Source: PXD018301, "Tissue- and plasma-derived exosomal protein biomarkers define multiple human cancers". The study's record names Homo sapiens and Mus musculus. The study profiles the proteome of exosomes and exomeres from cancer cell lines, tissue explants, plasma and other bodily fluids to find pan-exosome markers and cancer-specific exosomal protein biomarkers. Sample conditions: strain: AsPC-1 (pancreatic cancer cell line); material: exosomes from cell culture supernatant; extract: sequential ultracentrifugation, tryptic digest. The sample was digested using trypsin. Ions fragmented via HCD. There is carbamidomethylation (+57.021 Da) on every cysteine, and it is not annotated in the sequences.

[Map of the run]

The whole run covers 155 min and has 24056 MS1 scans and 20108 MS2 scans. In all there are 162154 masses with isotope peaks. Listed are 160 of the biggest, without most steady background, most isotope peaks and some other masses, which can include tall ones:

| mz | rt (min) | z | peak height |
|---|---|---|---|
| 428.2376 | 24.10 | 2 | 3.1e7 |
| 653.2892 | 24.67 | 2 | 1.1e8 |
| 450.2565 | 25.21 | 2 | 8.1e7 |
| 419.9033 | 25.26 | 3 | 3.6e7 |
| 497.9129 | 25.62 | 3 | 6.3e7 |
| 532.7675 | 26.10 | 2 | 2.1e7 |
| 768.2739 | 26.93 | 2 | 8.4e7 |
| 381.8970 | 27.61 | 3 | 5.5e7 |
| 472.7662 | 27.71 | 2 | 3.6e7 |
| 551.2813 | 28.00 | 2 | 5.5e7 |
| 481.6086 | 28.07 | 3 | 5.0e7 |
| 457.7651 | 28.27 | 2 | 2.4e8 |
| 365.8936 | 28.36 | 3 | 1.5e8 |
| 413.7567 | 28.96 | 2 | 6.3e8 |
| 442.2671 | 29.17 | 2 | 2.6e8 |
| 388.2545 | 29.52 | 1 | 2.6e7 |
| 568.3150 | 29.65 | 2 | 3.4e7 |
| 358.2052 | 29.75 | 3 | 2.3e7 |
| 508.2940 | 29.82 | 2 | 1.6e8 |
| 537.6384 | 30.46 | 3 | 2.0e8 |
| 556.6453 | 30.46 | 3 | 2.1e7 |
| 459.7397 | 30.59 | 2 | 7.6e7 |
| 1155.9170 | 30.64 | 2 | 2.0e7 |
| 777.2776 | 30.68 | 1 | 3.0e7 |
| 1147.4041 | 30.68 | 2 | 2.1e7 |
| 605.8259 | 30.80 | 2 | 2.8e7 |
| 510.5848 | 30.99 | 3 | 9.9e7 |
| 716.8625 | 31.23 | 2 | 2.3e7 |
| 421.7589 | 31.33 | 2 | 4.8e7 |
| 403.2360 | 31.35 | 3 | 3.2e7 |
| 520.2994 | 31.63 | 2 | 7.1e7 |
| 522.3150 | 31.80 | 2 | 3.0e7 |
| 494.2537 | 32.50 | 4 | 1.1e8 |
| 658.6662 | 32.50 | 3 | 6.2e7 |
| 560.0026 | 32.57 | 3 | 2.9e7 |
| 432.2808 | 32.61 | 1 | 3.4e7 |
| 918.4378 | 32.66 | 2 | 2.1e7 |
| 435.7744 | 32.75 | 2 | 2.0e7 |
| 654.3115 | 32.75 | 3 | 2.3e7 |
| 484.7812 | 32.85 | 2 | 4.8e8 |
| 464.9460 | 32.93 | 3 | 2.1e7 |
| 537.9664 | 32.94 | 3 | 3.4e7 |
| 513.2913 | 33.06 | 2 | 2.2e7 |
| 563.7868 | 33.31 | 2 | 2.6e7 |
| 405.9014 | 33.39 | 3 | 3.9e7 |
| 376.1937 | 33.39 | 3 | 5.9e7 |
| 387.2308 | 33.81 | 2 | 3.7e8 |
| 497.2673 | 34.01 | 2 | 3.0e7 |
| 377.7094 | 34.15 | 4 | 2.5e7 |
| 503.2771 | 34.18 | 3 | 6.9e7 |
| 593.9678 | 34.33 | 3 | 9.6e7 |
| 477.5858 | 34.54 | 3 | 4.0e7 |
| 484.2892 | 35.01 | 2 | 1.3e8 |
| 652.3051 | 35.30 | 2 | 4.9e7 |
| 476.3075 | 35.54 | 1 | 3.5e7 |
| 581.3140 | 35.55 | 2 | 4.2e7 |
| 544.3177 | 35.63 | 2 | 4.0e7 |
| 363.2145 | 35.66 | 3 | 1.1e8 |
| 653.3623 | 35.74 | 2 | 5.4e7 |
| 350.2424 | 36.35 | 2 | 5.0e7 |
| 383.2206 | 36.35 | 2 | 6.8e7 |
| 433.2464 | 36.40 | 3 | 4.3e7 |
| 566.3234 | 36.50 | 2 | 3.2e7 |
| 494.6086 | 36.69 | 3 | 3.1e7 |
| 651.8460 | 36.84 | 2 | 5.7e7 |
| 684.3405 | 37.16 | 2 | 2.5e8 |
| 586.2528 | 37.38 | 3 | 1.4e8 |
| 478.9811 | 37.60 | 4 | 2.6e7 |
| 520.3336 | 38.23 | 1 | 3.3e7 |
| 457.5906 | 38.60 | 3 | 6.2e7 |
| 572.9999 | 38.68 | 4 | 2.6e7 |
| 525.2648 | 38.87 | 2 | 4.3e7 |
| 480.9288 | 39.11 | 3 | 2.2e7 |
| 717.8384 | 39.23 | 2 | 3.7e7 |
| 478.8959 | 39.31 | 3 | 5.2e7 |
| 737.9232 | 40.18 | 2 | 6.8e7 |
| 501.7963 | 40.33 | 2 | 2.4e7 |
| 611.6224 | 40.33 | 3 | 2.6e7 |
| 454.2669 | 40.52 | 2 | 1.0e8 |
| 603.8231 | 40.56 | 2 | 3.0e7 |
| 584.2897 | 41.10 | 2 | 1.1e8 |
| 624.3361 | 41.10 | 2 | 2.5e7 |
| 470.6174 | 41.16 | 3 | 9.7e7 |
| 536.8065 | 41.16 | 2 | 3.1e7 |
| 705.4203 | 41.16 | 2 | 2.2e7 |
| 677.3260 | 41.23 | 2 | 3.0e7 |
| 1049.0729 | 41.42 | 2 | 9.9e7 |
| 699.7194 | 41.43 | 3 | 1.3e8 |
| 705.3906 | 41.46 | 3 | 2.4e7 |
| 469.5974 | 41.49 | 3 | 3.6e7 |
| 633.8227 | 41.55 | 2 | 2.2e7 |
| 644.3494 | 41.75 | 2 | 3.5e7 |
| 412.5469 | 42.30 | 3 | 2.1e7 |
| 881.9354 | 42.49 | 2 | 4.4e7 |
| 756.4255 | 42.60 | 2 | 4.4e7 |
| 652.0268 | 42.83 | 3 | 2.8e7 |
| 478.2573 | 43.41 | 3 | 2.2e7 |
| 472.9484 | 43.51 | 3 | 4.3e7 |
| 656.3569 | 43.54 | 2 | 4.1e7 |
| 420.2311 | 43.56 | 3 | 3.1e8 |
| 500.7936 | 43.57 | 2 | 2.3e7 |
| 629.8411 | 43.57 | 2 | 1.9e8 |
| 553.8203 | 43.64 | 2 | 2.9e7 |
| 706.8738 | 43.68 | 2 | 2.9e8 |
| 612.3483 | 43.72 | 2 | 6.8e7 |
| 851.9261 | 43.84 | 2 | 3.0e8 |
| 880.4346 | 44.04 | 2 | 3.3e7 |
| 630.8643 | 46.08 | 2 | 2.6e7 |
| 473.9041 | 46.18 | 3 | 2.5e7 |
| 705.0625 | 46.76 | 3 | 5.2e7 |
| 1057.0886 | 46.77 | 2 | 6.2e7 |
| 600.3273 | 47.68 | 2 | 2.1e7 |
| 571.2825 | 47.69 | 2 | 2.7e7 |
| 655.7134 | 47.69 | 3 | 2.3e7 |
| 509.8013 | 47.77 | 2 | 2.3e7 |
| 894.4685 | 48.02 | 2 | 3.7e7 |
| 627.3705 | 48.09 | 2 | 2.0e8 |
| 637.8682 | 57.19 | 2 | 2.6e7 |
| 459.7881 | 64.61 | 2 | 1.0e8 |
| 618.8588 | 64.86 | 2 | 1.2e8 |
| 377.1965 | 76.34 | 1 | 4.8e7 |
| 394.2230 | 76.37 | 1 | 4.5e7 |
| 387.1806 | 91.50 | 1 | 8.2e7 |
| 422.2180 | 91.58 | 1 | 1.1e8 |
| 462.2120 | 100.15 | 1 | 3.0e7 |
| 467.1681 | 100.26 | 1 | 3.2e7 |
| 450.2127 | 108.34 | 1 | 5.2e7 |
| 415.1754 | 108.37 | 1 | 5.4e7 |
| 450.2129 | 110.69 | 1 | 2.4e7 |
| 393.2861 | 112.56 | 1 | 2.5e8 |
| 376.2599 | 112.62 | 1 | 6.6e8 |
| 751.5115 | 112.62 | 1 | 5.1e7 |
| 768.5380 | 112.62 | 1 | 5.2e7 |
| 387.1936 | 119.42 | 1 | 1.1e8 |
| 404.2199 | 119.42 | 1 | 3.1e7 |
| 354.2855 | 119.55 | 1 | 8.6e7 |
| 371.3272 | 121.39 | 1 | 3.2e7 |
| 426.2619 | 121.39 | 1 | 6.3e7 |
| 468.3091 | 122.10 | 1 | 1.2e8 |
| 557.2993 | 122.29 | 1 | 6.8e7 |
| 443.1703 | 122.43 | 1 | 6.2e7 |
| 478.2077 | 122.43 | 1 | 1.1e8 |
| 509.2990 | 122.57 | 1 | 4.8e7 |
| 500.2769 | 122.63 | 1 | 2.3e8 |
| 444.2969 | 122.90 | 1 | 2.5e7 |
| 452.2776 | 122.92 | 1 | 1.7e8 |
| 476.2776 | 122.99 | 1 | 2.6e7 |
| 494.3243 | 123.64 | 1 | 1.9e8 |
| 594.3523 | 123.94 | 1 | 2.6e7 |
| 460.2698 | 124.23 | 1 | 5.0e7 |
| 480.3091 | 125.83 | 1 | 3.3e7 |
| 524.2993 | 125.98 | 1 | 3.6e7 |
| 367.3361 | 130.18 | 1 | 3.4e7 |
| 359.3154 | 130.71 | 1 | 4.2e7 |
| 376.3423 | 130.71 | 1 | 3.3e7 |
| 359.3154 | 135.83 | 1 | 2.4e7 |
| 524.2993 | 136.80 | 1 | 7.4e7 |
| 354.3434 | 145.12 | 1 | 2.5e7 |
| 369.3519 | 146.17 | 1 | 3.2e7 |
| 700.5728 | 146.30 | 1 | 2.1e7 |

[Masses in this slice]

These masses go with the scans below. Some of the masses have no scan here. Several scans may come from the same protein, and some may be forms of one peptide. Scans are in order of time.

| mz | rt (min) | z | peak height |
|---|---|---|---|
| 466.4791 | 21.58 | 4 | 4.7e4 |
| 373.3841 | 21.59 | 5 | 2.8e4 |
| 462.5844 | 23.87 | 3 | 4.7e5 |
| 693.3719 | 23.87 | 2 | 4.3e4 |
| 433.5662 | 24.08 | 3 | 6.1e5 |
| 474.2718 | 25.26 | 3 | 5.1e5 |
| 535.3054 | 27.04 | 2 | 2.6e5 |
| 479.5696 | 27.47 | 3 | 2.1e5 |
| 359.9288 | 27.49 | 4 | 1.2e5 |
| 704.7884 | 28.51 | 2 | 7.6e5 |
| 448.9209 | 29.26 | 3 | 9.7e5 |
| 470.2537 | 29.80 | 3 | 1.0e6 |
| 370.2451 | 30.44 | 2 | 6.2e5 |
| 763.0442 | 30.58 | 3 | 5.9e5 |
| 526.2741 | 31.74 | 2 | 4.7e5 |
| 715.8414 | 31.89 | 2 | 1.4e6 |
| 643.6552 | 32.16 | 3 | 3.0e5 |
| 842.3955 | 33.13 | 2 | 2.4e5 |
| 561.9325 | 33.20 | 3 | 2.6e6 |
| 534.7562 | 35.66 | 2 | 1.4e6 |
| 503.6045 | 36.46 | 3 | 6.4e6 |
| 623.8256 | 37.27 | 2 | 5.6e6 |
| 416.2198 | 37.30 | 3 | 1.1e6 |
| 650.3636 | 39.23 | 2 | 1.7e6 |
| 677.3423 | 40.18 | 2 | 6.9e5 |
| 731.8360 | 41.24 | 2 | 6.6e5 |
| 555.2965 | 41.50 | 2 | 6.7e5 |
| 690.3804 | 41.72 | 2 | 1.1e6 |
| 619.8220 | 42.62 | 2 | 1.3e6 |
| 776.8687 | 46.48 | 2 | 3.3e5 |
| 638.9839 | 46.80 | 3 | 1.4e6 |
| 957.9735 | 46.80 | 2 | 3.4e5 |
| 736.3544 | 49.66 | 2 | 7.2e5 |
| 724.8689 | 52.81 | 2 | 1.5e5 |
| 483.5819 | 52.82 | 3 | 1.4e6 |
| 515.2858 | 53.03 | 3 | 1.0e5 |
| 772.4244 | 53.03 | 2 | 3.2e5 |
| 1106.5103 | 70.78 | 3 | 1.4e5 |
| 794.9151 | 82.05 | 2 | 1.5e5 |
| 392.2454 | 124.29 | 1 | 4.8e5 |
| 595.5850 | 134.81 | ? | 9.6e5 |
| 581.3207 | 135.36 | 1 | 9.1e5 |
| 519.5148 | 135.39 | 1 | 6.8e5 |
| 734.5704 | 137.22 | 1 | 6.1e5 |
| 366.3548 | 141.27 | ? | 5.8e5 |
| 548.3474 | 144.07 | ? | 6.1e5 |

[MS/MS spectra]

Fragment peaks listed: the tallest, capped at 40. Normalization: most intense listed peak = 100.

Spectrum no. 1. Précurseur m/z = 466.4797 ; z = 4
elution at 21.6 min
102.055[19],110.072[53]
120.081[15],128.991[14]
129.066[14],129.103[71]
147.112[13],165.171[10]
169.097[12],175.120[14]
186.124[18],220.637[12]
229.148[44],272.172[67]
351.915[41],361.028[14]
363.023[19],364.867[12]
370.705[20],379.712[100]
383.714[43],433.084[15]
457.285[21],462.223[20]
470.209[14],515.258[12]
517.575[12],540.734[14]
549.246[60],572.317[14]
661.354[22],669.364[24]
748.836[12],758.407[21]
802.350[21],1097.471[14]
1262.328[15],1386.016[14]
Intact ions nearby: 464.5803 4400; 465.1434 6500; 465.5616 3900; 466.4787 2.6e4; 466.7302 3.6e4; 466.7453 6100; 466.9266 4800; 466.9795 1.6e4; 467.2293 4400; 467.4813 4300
Candidates, best first: {"TGHECRDIQPPDGKPR": "90%"}
Marked peaks: imm E 102.055, imm H 110.072, y1 175.120, internal GK 186.124, y4-17^2 220.637, y4^2 229.148, y2 272.172, y7^2 383.714, y4 457.285, prec-17^4 462.223, b9-17^2 540.734, b9^2 549.246, y5 572.317, y6 669.364, b9 1097.471

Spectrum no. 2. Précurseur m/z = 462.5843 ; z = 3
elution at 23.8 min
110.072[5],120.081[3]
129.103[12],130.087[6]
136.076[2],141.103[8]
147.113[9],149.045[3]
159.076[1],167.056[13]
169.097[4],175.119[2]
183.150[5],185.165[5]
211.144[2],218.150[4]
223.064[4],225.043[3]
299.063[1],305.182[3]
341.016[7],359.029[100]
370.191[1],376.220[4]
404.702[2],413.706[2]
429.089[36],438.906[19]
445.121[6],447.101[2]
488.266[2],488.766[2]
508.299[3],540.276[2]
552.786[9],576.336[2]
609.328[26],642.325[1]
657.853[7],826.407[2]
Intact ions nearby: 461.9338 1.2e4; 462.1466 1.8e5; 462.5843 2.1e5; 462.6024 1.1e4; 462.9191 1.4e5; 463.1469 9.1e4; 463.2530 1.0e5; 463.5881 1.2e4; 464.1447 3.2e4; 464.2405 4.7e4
Candidates, best first: {"APLERQDSLASAK": "99%"}
Marked peaks: y1-18 129.103, y1-17 130.087, a2 141.103, y1 147.113, b2 169.097, y2 218.150, y3 305.182, y4 376.220, y12^3 438.906, y9^2 488.266, y9^2+i 488.766, y10^2 552.786, y6 576.336, y11^2 609.328, y12^2 657.853

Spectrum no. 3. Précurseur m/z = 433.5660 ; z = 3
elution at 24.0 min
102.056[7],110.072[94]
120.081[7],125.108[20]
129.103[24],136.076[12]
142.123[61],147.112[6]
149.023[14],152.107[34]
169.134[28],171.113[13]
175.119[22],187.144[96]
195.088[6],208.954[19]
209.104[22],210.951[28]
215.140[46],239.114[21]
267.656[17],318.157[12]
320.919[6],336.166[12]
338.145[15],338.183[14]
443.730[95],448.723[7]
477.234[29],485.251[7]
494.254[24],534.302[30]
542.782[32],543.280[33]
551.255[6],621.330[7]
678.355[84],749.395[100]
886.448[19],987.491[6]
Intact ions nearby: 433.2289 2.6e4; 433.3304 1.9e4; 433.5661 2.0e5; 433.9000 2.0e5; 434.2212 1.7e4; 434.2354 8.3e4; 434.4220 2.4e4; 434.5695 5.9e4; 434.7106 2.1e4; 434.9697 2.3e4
Candidates, best first: {"LTPTHAGSPVYR": "99%"}
Marked peaks: imm H 110.072, imm Y 136.076, y1 175.119, a2 187.144, internal HA 209.104, b2 215.140, internal TH 239.114, y4^2 267.656, internal PTH-18 318.157, internal PTH 336.166, y2 338.183, y8^2 443.730, y9-18^2 485.251, y9^2 494.254, y4 534.302, y10^2 542.782, y10^2+i 543.280, internal PTHAGS 551.255, b6 621.330, b7 678.355, y7 749.395, y8 886.448, y9 987.491

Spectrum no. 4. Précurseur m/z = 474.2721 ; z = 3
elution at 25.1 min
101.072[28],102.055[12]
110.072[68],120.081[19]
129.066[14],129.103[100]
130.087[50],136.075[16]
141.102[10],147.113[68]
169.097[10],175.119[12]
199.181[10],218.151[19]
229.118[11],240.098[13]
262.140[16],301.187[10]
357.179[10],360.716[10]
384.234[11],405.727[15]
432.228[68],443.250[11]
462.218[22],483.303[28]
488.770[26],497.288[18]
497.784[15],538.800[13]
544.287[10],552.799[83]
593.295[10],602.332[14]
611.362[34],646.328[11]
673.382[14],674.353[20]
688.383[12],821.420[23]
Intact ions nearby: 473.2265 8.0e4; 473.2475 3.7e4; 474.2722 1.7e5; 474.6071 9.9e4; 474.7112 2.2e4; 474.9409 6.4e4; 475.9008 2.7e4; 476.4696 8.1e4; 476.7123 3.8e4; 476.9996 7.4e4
Candidates, best first: {"NRLVQHDLQVAK": "99%"}
Marked peaks: imm Q 101.072, imm H 110.072, y1-18 129.103, y1-17 130.087, y1 147.113, y2 218.151, internal DL 229.118, internal DLQ 357.179, b3 384.234, y7^2 405.727, b7^2 432.228, b4 483.303, b8^2 488.770, b9-17^2 544.287, b9^2 552.799, b10^2 602.332, b5 611.362, y6 673.382

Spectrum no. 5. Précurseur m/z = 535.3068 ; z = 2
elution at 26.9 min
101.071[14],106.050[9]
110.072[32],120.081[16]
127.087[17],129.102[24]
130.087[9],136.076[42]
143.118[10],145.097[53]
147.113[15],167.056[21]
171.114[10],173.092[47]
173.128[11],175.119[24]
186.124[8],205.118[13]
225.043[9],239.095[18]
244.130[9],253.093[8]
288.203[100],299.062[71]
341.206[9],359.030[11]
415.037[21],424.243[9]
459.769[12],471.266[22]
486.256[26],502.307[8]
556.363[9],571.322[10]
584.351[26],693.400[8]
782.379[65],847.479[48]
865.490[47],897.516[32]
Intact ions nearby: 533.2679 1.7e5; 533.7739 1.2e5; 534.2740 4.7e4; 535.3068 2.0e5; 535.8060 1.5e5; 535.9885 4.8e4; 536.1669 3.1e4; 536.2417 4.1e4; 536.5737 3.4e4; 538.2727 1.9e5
Candidates, best first: {"TAAARLPPSVS": "99%"}
Marked peaks: y1 106.050, a2 145.097, b2 173.092, y2 205.118, b3 244.130, b7^2 341.206, b9-18^2 424.243, b5 471.266, y5 486.256, b6 584.351, b9-18 847.479, b9 865.490, y9 897.516

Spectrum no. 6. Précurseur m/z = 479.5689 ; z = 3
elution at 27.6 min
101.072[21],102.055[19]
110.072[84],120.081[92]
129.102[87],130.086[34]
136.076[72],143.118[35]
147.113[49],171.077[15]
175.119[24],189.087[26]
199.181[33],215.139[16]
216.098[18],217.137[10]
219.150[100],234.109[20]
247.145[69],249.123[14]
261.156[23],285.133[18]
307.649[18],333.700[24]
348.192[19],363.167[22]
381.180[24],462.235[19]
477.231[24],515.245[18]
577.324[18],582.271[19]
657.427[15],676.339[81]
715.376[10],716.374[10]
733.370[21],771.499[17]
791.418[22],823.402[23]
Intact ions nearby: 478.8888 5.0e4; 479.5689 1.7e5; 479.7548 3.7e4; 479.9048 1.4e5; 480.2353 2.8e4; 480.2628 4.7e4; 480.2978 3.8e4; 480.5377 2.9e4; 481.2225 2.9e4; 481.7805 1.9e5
Candidates, best first: {"GRALYDFHSENK": "90%"}
Marked peaks: imm E 102.055, imm H 110.072, imm F 120.081, y1-18 129.102, y1-17 130.086, imm Y 136.076, y1 147.113, y2 261.156, internal FH 285.133, y5^2 307.649, internal ALY 348.192, y6^2 381.180, y4 477.231, b9-18^2 515.245, b6 676.339, b7 823.402

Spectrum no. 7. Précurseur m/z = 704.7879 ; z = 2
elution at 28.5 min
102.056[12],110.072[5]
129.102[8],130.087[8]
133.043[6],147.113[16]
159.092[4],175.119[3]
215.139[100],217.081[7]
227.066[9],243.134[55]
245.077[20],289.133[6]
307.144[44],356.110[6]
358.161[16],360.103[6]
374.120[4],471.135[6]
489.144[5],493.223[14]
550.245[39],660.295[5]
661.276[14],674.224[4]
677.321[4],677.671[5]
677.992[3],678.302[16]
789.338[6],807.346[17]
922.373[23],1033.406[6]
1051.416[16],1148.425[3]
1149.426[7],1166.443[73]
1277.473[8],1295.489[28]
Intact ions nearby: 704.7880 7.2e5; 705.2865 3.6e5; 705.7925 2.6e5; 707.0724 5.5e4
Candidates, best first: {"IEDEDEQGWCK": "99%"}
Marked peaks: imm E 102.056, y1-18 129.102, y1-17 130.087, imm C(cam) 133.043, y1 147.113, imm W 159.092, a2 215.139, internal ED-28 217.081, internal ED-18 227.066, b2 243.134, internal ED 245.077, y2-18 289.133, y2 307.144, internal EDE-18 356.110, b3 358.161, internal DED 360.103, internal EDE 374.120, internal EDED 489.144, y3 493.223, y4 550.245, y5-17 661.276, y5 678.302, y6-18 789.338, y6 807.346, y7 922.373, y8-18 1033.406, y8 1051.416, y9-18 1148.425, y9-17 1149.426, y9 1166.443, y10-18 1277.473, y10 1295.489

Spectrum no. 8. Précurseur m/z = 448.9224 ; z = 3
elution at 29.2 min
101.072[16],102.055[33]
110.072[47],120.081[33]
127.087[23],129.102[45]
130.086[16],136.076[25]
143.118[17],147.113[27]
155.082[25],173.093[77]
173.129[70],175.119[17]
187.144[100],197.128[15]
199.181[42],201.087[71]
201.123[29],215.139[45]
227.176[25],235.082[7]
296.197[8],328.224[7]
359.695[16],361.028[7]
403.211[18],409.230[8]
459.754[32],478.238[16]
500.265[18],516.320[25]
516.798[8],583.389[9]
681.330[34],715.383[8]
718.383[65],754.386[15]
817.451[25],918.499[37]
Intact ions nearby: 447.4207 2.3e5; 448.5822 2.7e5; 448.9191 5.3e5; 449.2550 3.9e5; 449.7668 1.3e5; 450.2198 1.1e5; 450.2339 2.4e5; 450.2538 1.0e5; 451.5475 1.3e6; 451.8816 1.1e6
Candidates, best first: {"AEIITVSDGRGVK": "99%"}
Marked peaks: imm E 102.055, y1-18 129.102, y1-17 130.086, y1 147.113, a2 173.093, b2 201.087, internal IIT 328.224, y7^2 359.695, y8^2 409.230, y9^2 459.754, y5 516.320, y7 718.383, y8 817.451, y9 918.499

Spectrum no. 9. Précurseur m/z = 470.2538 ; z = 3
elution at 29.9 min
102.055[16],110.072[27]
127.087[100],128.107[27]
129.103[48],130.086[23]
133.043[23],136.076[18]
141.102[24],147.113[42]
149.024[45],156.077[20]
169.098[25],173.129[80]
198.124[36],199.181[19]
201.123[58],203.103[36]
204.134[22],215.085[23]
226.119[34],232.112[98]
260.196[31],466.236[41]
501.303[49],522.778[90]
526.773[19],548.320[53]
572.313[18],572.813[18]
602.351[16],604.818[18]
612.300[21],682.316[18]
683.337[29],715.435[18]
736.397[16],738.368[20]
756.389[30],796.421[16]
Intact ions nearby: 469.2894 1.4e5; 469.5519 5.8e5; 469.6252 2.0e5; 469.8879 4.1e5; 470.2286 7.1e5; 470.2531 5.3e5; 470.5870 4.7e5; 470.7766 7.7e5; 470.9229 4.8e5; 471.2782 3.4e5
Candidates, best first: {"VTGVANALAHRYH": "99%"}
Marked peaks: imm H 110.072, imm Y 136.076, y1 156.077, a2 173.129, b2 201.123, y9^2 526.773, y11^2 604.818, y4 612.300, y5 683.337, y6 796.421

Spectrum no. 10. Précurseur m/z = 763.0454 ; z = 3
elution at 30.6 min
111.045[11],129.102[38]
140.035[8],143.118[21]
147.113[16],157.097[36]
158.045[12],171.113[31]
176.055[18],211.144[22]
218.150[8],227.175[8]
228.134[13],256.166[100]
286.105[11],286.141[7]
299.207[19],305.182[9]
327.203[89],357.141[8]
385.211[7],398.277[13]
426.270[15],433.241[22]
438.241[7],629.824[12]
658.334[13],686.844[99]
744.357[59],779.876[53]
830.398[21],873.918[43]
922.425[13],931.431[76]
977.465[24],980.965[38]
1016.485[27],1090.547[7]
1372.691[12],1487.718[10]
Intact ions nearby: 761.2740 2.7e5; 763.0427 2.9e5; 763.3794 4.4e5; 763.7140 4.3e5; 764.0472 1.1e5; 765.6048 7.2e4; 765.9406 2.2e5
Candidates, best first: {"GVVAVDSTAN[+0.9840]GGPALGSREDQSAK": "99%"}
Marked peaks: a2 129.102, internal VA-28 143.118, y1 147.113, b2 157.097, internal VA 171.113, y2 218.150, b3 256.166, internal AVD 286.141, a4 299.207, y3 305.182, b4 327.203, internal VAVD 385.211, a5 398.277, b5 426.270, y4 433.241, y12^2 629.824, y13^2 658.334, y14^2 686.844, y15^2 744.357, y16^2 779.876, y17^2 830.398, y18^2 873.918, y19-18^2 922.425, y19^2 931.431, y9 977.465, y20^2 980.965, y21^2 1016.485, y10 1090.547, y14 1372.691, y15 1487.718

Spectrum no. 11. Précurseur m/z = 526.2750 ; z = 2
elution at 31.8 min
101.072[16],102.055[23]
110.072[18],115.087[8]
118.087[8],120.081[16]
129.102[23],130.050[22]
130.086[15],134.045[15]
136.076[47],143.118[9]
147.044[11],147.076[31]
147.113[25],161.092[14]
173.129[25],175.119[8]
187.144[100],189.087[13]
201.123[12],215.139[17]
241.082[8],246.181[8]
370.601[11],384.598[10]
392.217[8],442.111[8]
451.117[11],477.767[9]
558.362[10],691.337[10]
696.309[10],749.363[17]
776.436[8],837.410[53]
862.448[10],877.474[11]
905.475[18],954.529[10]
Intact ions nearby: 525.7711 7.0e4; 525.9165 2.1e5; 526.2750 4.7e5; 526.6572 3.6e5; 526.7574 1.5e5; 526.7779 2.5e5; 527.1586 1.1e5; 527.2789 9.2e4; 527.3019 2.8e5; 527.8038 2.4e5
Candidates, best first: {"TIYRELEQ": "30%"}
Marked peaks: imm Q 101.072, imm E 102.055, y1-17 130.050, imm Y 136.076, y1 147.076, a2 187.144, b2 215.139, b6 776.436, y6 837.410, a7 877.474, b7 905.475

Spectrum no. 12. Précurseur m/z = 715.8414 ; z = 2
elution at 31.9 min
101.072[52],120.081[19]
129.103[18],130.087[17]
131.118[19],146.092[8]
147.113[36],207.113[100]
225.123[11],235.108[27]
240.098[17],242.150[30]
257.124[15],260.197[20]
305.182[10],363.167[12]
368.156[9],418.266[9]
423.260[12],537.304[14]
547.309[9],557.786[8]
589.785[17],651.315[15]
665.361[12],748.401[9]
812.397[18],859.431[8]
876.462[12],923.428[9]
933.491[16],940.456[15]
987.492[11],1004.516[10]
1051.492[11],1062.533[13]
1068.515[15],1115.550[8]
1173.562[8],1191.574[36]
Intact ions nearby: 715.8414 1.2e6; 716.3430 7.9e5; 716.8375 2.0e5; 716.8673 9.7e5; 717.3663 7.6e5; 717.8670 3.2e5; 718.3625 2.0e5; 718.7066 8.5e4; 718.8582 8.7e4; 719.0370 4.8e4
Candidates, best first: {"SFQQQM[+15.9949]QNYLK": "99%"}
Marked peaks: imm Q 101.072, imm F 120.081, y1-18 129.103, y1-17 130.087, y1 147.113, a2 207.113, b2 235.108, internal QQ 257.124, y2 260.197, b3 363.167, y3 423.260, y4 537.304, y5 665.361, y6-64 748.401, y6 812.397, y7-64 876.462, y7-17 923.428, y7 940.456, y8-64 1004.516, y8-17 1051.492, y8 1068.515

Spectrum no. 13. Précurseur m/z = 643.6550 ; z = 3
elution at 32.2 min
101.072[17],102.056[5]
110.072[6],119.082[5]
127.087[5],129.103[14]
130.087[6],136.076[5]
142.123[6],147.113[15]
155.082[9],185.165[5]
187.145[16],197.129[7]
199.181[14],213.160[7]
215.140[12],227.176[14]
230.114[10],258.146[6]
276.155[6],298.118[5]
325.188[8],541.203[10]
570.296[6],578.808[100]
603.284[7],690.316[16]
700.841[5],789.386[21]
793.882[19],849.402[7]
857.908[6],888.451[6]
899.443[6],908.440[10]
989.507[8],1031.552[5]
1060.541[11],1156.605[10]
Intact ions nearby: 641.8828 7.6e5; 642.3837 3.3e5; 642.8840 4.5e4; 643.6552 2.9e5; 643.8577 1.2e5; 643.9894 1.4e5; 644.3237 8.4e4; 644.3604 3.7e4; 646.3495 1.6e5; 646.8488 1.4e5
Candidates, best first: {"ITQWEDPRSQGQLNEK": "90%"}
Marked peaks: imm Q 101.072, imm E 102.056, y1-18 129.103, y1-17 130.087, y1 147.113, a2 187.145, b2-18 197.129, b2 215.140, internal TQ 230.114, y2-18 258.146, y2 276.155, b3-18 325.188, y10-17^2 570.296, y10^2 578.808, y12^2 700.841, y13^2 793.882, y14-17^2 849.402, y14^2 857.908, y15^2 908.440, y10 1156.605

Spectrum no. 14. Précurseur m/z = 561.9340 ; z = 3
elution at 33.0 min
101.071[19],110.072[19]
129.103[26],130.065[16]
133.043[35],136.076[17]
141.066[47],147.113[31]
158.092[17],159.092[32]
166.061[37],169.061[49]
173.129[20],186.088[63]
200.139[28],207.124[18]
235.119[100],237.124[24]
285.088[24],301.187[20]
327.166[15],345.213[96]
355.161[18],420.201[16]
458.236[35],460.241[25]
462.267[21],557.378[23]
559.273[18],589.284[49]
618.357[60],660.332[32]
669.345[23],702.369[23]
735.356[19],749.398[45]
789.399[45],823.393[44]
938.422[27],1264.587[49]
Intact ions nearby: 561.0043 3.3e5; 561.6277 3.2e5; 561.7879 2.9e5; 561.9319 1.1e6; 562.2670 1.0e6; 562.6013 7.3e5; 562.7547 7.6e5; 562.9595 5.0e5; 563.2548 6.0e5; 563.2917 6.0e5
Candidates, best first: {"ANPHPFACSIEDPTK": "99%"}
Marked peaks: imm H 110.072, y1-18 129.103, imm C(cam) 133.043, y1 147.113, a2 158.092, b2-17 169.061, b2 186.088, y3 345.213, b4 420.201, y4 460.241, y5 589.284, y6 702.369, b7 735.356, y7 789.399, y11 1264.587

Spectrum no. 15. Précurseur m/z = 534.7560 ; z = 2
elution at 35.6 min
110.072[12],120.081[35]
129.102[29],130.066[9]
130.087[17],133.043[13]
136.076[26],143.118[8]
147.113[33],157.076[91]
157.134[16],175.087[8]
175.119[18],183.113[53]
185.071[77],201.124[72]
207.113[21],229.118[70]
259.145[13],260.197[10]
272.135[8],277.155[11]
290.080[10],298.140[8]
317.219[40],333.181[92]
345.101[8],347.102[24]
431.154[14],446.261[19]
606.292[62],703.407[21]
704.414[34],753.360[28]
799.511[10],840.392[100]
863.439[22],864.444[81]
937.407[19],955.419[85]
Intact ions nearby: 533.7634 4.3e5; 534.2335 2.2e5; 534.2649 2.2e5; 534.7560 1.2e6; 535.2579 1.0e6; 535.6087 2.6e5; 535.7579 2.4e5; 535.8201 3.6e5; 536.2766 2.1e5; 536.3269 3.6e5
Candidates, best first: {"LDSFCEGLK": "99%"}
Marked peaks: imm F 120.081, y1-18 129.102, y1-17 130.087, imm C(cam) 133.043, y1 147.113, a2 201.124, b2 229.118, y2 260.197, internal CE 290.080, b3-18 298.140, y3 317.219, internal CEG 347.102, y4 446.261, y5 606.292, y6 753.360, y7 840.392, y8-18 937.407, y8 955.419

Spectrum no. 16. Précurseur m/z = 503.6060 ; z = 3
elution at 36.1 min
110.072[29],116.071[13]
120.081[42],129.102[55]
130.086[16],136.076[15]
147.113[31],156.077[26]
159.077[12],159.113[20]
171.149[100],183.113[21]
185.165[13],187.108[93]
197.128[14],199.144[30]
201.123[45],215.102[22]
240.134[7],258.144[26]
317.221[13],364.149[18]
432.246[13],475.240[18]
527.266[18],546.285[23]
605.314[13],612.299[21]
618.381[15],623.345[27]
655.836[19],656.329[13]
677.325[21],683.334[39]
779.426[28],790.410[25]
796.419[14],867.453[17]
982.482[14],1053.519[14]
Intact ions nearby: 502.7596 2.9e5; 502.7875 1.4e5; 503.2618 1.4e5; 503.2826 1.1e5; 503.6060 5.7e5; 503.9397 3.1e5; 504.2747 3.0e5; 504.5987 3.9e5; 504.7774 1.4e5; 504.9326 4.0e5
Compared with scan 9, this peptide measures about 100.06 Da heavier. Recurring here: scan 9's y1, y4, y5 and y6.
Candidates, best first: {"VVTGVAN[+0.9840]ALAHRYH": "99%"}
Marked peaks: imm H 110.072, imm Y 136.076, y1 156.077, a2 171.149, b2 199.144, internal VTG-18 240.134, internal VTG 258.144, y3 475.240, y9^2 527.266, y11^2 605.314, y4 612.299, y12^2 655.836, y5 683.334, y6 796.419, y7 867.453, y8 982.482, y9 1053.519

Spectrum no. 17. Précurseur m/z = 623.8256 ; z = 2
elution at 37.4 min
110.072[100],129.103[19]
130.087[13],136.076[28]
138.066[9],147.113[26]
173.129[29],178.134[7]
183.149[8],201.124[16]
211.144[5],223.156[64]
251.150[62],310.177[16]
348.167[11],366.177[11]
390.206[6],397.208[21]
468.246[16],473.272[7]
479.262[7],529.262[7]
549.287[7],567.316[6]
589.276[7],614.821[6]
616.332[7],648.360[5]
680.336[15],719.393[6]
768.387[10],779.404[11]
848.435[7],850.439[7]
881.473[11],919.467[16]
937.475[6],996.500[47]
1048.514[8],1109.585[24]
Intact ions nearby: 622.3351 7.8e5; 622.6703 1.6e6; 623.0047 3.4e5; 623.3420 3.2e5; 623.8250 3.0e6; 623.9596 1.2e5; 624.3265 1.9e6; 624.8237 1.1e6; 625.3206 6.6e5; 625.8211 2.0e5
Candidates, best first: {"HLDLSNVASYK": "99%"}
Marked peaks: imm H 110.072, y1-18 129.103, y1-17 130.087, imm Y 136.076, y1 147.113, internal LS-28 173.129, internal LS 201.124, a2 223.156, b2 251.150, y2 310.177, b3-18 348.167, b3 366.177, b7^2 390.206, y3 397.208, y4 468.246, b4 479.262, y5 567.316, prec-18^2 614.821, b6 680.336, y7 768.387, b7 779.404, b8 850.439, y8 881.473, b9-18 919.467, b9 937.475, y9 996.500, y10 1109.585

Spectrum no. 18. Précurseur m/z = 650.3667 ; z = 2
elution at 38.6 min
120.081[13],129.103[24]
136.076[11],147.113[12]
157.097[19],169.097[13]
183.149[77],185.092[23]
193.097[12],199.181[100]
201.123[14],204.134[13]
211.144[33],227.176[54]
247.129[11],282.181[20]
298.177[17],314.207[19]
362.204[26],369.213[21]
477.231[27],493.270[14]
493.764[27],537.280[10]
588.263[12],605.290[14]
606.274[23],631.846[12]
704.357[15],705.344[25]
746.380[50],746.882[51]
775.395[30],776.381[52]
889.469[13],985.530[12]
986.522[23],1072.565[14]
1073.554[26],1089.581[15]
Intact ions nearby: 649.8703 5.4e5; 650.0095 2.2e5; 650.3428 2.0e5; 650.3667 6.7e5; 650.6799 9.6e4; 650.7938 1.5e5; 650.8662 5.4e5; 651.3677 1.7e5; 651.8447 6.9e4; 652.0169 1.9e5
Candidates, best first: {"PLGTADVVVSDVK": "20%", "ISIPENTLVGTR": "10%"}
Marked peaks for the leading candidate: y1-18 129.103, y1 147.113, a2 183.149, b2 211.144, b4 369.213, y11-17 1072.565, y11 1089.581

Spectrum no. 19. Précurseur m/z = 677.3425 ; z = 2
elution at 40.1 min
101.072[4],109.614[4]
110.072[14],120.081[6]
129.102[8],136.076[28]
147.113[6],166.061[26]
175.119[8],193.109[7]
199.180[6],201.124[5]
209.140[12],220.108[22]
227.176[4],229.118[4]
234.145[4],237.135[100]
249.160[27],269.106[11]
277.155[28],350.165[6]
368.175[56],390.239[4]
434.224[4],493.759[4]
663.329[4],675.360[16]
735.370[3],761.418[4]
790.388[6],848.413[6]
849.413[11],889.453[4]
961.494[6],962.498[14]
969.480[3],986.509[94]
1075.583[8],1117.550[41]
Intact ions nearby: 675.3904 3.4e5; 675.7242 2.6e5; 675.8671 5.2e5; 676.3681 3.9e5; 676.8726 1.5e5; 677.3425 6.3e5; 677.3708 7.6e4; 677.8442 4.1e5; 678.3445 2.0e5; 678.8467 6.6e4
Candidates, best first: {"VHMPVDCINIR": "99%"}
Marked peaks: imm H 110.072, y1 175.119, a2 209.140, b2 237.135, internal HM 269.106, b3-18 350.165, b3 368.175, y8^2 493.759, y5 675.360, y6 790.388, y7 889.453, y8-17 969.480, y8 986.509, y9 1117.550
Further peaks fit a co-eluting peptide: YLILNATQAESK [z=2] - y1 147.113, y2 234.145, b2 277.155, b3 390.239, y4 434.224, y6 663.329, y8 848.413, y9 961.494

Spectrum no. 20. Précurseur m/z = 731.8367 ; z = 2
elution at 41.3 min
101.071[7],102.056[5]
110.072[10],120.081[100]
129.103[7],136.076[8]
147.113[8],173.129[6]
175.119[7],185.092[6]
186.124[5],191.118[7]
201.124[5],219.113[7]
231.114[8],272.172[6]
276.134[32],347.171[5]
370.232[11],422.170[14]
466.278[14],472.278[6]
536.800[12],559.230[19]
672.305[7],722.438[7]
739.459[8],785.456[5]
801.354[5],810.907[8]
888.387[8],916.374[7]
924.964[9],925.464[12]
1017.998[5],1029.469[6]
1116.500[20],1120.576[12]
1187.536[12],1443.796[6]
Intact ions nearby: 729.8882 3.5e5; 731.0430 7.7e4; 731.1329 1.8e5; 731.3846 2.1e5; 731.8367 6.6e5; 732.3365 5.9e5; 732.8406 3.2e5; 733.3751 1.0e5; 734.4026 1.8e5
Candidates, best first: {"GAFASLS[+27.9949]ELHCDK": "75%", "GAFAS[+27.9949]LSELHCDK": "10%"}
Marked peaks for the leading candidate: a2 101.071, imm E 102.056, imm H 110.072, imm F 120.081, y1-18 129.103, y1 147.113, internal SL-28 173.129, internal AF-28 191.118, internal SL 201.124, internal AF 219.113, b3 276.134, b4 347.171, y3 422.170, y4 559.230, y6 801.354, y8 1029.469, y9 1116.500, y10 1187.536

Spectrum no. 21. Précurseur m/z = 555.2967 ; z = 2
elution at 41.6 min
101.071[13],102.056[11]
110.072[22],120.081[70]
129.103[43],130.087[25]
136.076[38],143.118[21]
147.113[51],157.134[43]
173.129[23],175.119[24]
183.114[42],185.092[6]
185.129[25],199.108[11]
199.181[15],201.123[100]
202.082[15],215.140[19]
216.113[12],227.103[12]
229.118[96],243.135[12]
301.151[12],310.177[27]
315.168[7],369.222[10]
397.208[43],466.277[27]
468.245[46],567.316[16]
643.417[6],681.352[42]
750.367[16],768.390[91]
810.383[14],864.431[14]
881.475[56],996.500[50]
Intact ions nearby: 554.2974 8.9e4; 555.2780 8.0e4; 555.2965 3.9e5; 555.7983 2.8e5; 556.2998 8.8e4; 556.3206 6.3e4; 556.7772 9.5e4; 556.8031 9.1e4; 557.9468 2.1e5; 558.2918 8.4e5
Against scan 17, the neutral mass is about 137.06 Da lighter. Shared peaks include that scan's y1, y2, y3, y4, y5, y7, y8 and y9. Shifted by that mass: scan 17's b3 to 229.118 (b2 here).
Candidates, best first: {"LDLSNVASYK": "99%"}
Marked peaks: y1-18 129.103, y1-17 130.087, imm Y 136.076, y1 147.113, a2 201.123, internal SN 202.082, b2 229.118, internal SNV 301.151, y2 310.177, internal LSN 315.168, y3 397.208, y4 468.245, y5 567.316, y6 681.352, y7 768.390, y8 881.475, y9 996.500

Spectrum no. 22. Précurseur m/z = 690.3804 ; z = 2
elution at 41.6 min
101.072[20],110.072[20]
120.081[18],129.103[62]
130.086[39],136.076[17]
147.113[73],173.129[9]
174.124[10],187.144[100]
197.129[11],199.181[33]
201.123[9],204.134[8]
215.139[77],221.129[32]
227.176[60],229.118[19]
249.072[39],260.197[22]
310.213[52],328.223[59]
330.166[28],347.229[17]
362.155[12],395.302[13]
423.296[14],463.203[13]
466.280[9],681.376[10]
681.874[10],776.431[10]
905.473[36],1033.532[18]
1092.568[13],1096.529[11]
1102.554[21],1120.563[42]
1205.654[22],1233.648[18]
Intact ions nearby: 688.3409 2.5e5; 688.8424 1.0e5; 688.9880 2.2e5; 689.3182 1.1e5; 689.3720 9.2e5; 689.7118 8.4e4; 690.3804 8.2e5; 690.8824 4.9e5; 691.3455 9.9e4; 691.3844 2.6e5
Candidates, best first: {"TIYRELEQSIK": "99%"}
Marked peaks: imm Q 101.072, y1-18 129.103, y1-17 130.086, imm Y 136.076, y1 147.113, internal SI-28 173.129, a2 187.144, b2-18 197.129, internal SI 201.123, b2 215.139, y2 260.197, y3 347.229, prec-18^2 681.376, prec-17^2 681.874, b6 776.431, b7 905.473, b8 1033.532, a9 1092.568, b9-18 1102.554, b9 1120.563, a10 1205.654, b10 1233.648

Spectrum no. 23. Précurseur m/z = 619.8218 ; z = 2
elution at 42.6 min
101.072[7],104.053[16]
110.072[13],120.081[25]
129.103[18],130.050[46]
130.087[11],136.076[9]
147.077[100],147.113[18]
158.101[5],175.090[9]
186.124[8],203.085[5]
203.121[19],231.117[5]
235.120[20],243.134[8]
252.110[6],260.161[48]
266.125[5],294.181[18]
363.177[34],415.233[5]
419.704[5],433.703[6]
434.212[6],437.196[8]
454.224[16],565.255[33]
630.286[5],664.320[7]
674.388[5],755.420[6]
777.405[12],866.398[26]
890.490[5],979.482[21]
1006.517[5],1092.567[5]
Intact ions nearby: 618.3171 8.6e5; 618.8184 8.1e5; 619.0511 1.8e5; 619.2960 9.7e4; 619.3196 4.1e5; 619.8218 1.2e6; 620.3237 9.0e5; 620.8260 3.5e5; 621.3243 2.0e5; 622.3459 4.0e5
Candidates, best first: {"MAPHQPGFILQ": "99%"}
Marked peaks: imm Q 101.072, imm M 104.053, imm H 110.072, imm F 120.081, y1-17 130.050, y1 147.077, a2 175.090, b2 203.085, internal PH 235.120, y2-17 243.134, y2 260.161, internal HQ 266.125, internal PHQ 363.177, internal PGFI 415.233, b8^2 433.703, internal APHQ 434.212, b4 437.196, b5 565.255, internal PHQPGF 664.320, y6 674.388, b8 866.398, b9 979.482, b10 1092.567

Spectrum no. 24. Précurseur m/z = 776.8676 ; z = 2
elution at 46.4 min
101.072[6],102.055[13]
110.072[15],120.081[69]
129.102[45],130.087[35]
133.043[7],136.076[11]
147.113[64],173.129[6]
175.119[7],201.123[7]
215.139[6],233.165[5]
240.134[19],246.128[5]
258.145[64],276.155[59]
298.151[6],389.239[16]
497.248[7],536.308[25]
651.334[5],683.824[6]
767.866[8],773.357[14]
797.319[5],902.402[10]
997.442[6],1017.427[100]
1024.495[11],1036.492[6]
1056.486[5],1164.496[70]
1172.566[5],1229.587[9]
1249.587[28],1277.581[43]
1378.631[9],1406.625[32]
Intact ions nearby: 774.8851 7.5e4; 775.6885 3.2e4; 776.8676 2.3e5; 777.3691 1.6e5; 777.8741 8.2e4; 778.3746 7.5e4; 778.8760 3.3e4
Candidates, best first: {"[-17.0265]-QATGRFEEDFIEK": "99%"}
Marked peaks: imm Q 101.072, imm E 102.055, imm F 120.081, y1-18 129.102, y1-17 130.087, y1 147.113, y2-18 258.145, y2 276.155, y3 389.239, b5 497.248, y4 536.308, y5 651.334, prec-18^2 767.866, b7 773.357, b8 902.402, b9 1017.427, y8 1056.486, b10 1164.496, a11 1249.587, b11 1277.581, a12 1378.631, b12 1406.625

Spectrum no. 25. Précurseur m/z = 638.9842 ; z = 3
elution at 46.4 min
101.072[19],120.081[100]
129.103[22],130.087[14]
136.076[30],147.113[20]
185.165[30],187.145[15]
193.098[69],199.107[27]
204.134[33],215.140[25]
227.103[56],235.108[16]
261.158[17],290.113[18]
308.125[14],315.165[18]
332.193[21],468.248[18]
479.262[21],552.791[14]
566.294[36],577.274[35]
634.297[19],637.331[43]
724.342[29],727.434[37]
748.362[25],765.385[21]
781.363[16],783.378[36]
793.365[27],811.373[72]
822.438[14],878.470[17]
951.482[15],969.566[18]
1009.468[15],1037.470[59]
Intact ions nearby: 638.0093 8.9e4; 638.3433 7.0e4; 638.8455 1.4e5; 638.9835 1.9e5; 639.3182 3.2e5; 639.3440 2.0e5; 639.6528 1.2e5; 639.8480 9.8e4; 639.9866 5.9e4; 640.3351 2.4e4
Candidates, best first: no reliable match

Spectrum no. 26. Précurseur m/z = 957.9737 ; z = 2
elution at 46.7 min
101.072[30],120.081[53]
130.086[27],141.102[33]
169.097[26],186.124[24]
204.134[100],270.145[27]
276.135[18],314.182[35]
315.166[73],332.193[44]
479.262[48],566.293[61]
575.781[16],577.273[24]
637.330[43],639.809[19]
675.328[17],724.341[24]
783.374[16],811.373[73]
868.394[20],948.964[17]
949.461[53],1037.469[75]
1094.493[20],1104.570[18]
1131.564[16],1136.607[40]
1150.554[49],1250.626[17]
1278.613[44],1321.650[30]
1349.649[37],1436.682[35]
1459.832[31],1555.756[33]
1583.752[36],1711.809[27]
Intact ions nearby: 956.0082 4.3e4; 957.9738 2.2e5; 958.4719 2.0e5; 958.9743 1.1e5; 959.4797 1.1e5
Candidates, best first: unknown

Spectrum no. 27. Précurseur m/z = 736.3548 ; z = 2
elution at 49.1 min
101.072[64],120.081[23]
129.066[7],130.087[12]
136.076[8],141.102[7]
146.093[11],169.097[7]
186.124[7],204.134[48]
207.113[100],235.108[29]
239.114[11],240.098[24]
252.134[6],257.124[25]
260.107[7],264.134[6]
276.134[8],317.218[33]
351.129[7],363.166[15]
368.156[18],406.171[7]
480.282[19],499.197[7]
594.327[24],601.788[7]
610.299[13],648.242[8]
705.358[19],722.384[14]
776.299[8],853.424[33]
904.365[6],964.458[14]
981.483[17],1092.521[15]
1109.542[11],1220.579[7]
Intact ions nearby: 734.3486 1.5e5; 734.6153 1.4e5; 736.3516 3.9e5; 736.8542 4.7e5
Candidates, best first: unassigned

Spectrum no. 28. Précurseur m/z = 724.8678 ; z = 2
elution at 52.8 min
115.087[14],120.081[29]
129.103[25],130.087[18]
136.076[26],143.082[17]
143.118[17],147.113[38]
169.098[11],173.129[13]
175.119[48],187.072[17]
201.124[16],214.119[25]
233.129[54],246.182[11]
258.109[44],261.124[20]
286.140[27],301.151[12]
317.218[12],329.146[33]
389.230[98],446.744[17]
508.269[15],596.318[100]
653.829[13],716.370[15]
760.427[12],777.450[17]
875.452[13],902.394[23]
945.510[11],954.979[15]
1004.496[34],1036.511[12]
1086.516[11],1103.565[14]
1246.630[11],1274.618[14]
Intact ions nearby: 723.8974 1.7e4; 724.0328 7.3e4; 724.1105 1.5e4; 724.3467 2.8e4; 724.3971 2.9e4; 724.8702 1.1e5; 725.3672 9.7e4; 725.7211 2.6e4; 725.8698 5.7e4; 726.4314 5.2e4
Candidates, best first: {"AADAVEDLRWFR": "99%"}
Marked peaks: a2 115.087, imm F 120.081, b2 143.082, y1 175.119, internal AD 187.072, b3 258.109, internal DAV 286.140, a4 301.151, b4 329.146, y6^2 446.744, y3 508.269, y9^2 596.318, y10^2 653.829, y5-17 760.427, y5 777.450, y6-17 875.452, y7-17 1004.496, y8-17 1103.565, a11 1246.630, b11 1274.618

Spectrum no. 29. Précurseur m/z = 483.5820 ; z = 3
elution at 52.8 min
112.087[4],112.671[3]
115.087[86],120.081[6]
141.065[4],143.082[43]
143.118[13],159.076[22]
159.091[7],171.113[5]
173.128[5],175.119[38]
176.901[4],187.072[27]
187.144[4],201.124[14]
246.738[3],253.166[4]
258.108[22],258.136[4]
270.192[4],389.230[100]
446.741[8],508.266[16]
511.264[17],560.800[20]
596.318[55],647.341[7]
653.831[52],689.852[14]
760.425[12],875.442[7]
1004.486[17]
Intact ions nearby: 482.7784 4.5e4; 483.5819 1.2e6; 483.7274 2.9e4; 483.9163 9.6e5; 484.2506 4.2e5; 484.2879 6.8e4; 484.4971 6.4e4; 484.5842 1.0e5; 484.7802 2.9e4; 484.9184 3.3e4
Same neutral mass as scan 28, in a different charge state and at about the same time. Recurring here: that scan's b2, b3, y1, y3, y6^2, y9^2 and y10^2.
Candidates, best first: {"AADAVEDLRWFR": "99%"}
Marked peaks: imm R-17 112.087, a2 115.087, imm F 120.081, b2 143.082, internal AV-28 143.118, internal AD-28 159.076, imm W 159.091, internal AV 171.113, y1 175.119, internal AD 187.072, b3 258.108, internal LR 270.192, y5^2 389.230, y6^2 446.741, y3 508.266, y7^2 511.264, y8^2 560.800, y9^2 596.318, y4-17 647.341, y10^2 653.831, y5-17 760.425, y6-17 875.442, y7-17 1004.486

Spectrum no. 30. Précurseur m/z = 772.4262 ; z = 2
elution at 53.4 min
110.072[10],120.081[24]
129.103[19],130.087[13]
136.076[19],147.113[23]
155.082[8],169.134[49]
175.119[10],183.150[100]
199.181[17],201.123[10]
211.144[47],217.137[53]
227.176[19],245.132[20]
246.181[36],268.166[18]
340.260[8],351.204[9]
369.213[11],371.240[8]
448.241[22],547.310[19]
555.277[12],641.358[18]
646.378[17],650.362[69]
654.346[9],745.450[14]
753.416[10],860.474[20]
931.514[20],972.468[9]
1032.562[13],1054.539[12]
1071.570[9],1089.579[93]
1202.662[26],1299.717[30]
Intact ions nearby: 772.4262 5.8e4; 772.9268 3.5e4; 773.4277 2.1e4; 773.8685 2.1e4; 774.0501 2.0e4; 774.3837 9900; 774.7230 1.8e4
Candidates, best first: {"LMPLGTADVVVSDVK": "99%"}
Marked peaks: y1-18 129.103, y1-17 130.087, y1 147.113, internal PL-28 183.150, internal PL 211.144, a2 217.137, b2 245.132, y2 246.181, internal PLG 268.166, internal PLGT 369.213, y4 448.241, y5 547.310, internal PLGTAD 555.277, y13-18^2 641.358, y6 646.378, y13^2 650.362, y7 745.450, y8 860.474, y9 931.514, y10 1032.562, y11-18 1071.570, y11 1089.579, y12 1202.662, y13 1299.717

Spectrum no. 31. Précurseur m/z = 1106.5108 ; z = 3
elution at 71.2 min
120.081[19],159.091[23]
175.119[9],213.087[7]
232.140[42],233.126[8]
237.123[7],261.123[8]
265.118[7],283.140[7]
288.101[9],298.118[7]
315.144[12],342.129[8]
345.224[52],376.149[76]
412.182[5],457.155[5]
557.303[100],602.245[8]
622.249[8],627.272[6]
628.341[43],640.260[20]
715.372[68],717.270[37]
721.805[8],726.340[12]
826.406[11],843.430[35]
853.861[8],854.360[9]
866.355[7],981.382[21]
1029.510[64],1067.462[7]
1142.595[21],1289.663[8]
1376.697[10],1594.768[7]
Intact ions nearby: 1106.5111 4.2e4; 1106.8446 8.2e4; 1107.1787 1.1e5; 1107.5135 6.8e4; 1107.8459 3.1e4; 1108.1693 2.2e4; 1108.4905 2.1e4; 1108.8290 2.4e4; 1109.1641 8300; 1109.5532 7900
Candidates, best first: unknown

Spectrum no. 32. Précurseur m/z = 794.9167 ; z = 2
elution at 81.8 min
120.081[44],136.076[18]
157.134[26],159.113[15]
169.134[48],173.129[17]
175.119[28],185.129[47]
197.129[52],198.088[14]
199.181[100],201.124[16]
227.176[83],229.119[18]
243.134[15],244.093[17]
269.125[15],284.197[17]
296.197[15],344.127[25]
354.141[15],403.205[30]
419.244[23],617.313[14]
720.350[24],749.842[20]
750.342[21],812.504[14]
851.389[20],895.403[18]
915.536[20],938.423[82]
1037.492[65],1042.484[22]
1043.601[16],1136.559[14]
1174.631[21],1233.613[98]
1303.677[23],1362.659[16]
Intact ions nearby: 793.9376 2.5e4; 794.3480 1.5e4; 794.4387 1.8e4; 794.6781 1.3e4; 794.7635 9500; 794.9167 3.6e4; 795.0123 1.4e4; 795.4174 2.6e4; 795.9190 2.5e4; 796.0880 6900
Candidates, best first: {"LLEPVVSMWDMLR": "99%"}
Marked peaks: internal PV-28 169.134, y1 175.119, internal PV 197.129, a2 199.181, b2 227.176, internal LE 243.134, internal PVV 296.197, y3 419.244, y10^2 617.313, y5 720.350, y6 851.389, y7 938.423, y8 1037.492, y9 1136.559, y10 1233.613, y11 1362.659

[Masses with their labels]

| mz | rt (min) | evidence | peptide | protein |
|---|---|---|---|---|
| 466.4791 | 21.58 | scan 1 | TGHECRDIQPPDGKPR | Plekhb2 |
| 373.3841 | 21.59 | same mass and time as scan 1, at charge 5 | TGHECRDIQPPDGKPR | Plekhb2 |
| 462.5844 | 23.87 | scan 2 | APLERQDSLASAK | Snx33 |
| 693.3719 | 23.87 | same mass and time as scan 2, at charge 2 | APLERQDSLASAK | Snx33 |
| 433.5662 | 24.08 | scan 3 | LTPTHAGSPVYR | Snx33 |
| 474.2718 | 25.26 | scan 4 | NRLVQHDLQVAK | Ccdc50 |
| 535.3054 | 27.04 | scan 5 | TAAARLPPSVS | Mvb12a |
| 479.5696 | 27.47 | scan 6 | GRALYDFHSENK | Snx33 |
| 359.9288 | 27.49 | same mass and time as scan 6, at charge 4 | GRALYDFHSENK | Snx33 |
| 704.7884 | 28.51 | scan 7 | IEDEDEQGWCK | Pacsin2 |
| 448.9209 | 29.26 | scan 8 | AEIITVSDGRGVK | VPS25 |
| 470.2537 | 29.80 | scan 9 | VTGVANALAHRYH | Hemoglobin fetal subunit beta (P02081) of Bos taurus (or a close relative), a contaminant |
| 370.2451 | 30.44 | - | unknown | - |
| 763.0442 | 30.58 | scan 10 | GVVAVDSTAN[+0.9840]GGPALGSREDQSAK | Slc1a5 |
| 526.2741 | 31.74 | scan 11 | TIYRELEQ (only a guess) | Pacsin2, if the peptide is right |
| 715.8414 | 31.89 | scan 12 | SFQQQM[+15.9949]QNYLK | Cd63 |
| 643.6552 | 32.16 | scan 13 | ITQWEDPRSQGQLNEK | ITCH |
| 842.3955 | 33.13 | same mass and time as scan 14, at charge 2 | ANPHPFACSIEDPTK | Snx33 |
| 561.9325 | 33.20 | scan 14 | ANPHPFACSIEDPTK | Snx33 |
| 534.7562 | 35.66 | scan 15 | LDSFCEGLK | Hemoglobin fetal subunit beta (P02081) of Bos taurus (or a close relative), a contaminant |
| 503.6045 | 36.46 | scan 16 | VVTGVAN[+0.9840]ALAHRYH | Hemoglobin fetal subunit beta (P02081) of Bos taurus (or a close relative), a contaminant |
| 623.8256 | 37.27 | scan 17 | HLDLSNVASYK | Pacsin2 |
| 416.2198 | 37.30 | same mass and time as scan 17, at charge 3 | HLDLSNVASYK | Pacsin2 |
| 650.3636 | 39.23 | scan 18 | PLGTADVVVSDVK (only a guess) | Mvb12a, if the peptide is right |
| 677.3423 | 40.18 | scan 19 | VHMPVDCINIR | Plekhb2 |
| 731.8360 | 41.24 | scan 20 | GAFASLS[+27.9949]ELHCDK (site uncertain) | Hemoglobin fetal subunit beta (P02081) of Bos taurus (or a close relative), a contaminant |
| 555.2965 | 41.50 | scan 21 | LDLSNVASYK | Pacsin2 |
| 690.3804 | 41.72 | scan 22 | TIYRELEQSIK | Pacsin2 |
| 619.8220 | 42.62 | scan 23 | MAPHQPGFILQ | Vps37b |
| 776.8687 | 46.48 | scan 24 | [-17.0265]-QATGRFEEDFIEK | Snx33 |
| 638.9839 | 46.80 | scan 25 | unknown | - |
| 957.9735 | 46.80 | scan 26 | unknown | - |
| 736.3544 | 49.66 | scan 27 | unknown | - |
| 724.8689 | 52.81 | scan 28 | AADAVEDLRWFR | Pacsin2 |
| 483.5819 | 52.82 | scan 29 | AADAVEDLRWFR | Pacsin2 |
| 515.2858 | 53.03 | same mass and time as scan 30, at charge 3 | LMPLGTADVVVSDVK | Mvb12a |
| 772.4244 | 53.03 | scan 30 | LMPLGTADVVVSDVK | Mvb12a |
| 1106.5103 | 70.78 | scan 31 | unknown | - |
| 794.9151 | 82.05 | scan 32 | LLEPVVSMWDMLR | Vps4b |
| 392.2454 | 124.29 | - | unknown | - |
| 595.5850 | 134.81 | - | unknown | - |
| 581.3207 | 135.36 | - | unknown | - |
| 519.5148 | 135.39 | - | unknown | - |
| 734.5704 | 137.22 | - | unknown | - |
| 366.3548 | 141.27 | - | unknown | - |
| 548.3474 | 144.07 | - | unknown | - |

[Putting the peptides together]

- Scans 1 and 19: 2 peptides of Pleckstrin homology domain-containing family B member 2 (Plekhb2, Q9QZC7, Mus musculus). These scans cover residues 47-73 of its 221 residues.
- Scans 2, 3, 6, 14 and 24: 5 peptides of Sorting nexin-33 (Snx33, Q4VAA7, Mus musculus). These scans cover residues 5-16, 162-174, 225-239, 254-265 and 293-305 of its 574 residues.
- Scans 5 and 30: 2 peptides of Multivesicular body subunit 12A (Mvb12a, Q78HU3, Mus musculus). These scans cover residues 107-121 and 261-271 of its 271 residues. Scan 18 may belong here too.
- Scans 7, 17, 21, 22, 28 and 29: 5 peptides of Protein kinase C and casein kinase substrate in neurons protein 2 (Pacsin2, Q9WVE8, Mus musculus). These scans cover residues 254-287 and 456-466 of its 486 residues. Scan 11 may belong here too.
- Scans 9, 15, 16 and 20: 4 peptides of Hemoglobin fetal subunit beta (P02081, Bos taurus), a common contaminant. These scans cover residues 67-75, 82-94 and 132-145 of its 145 residues.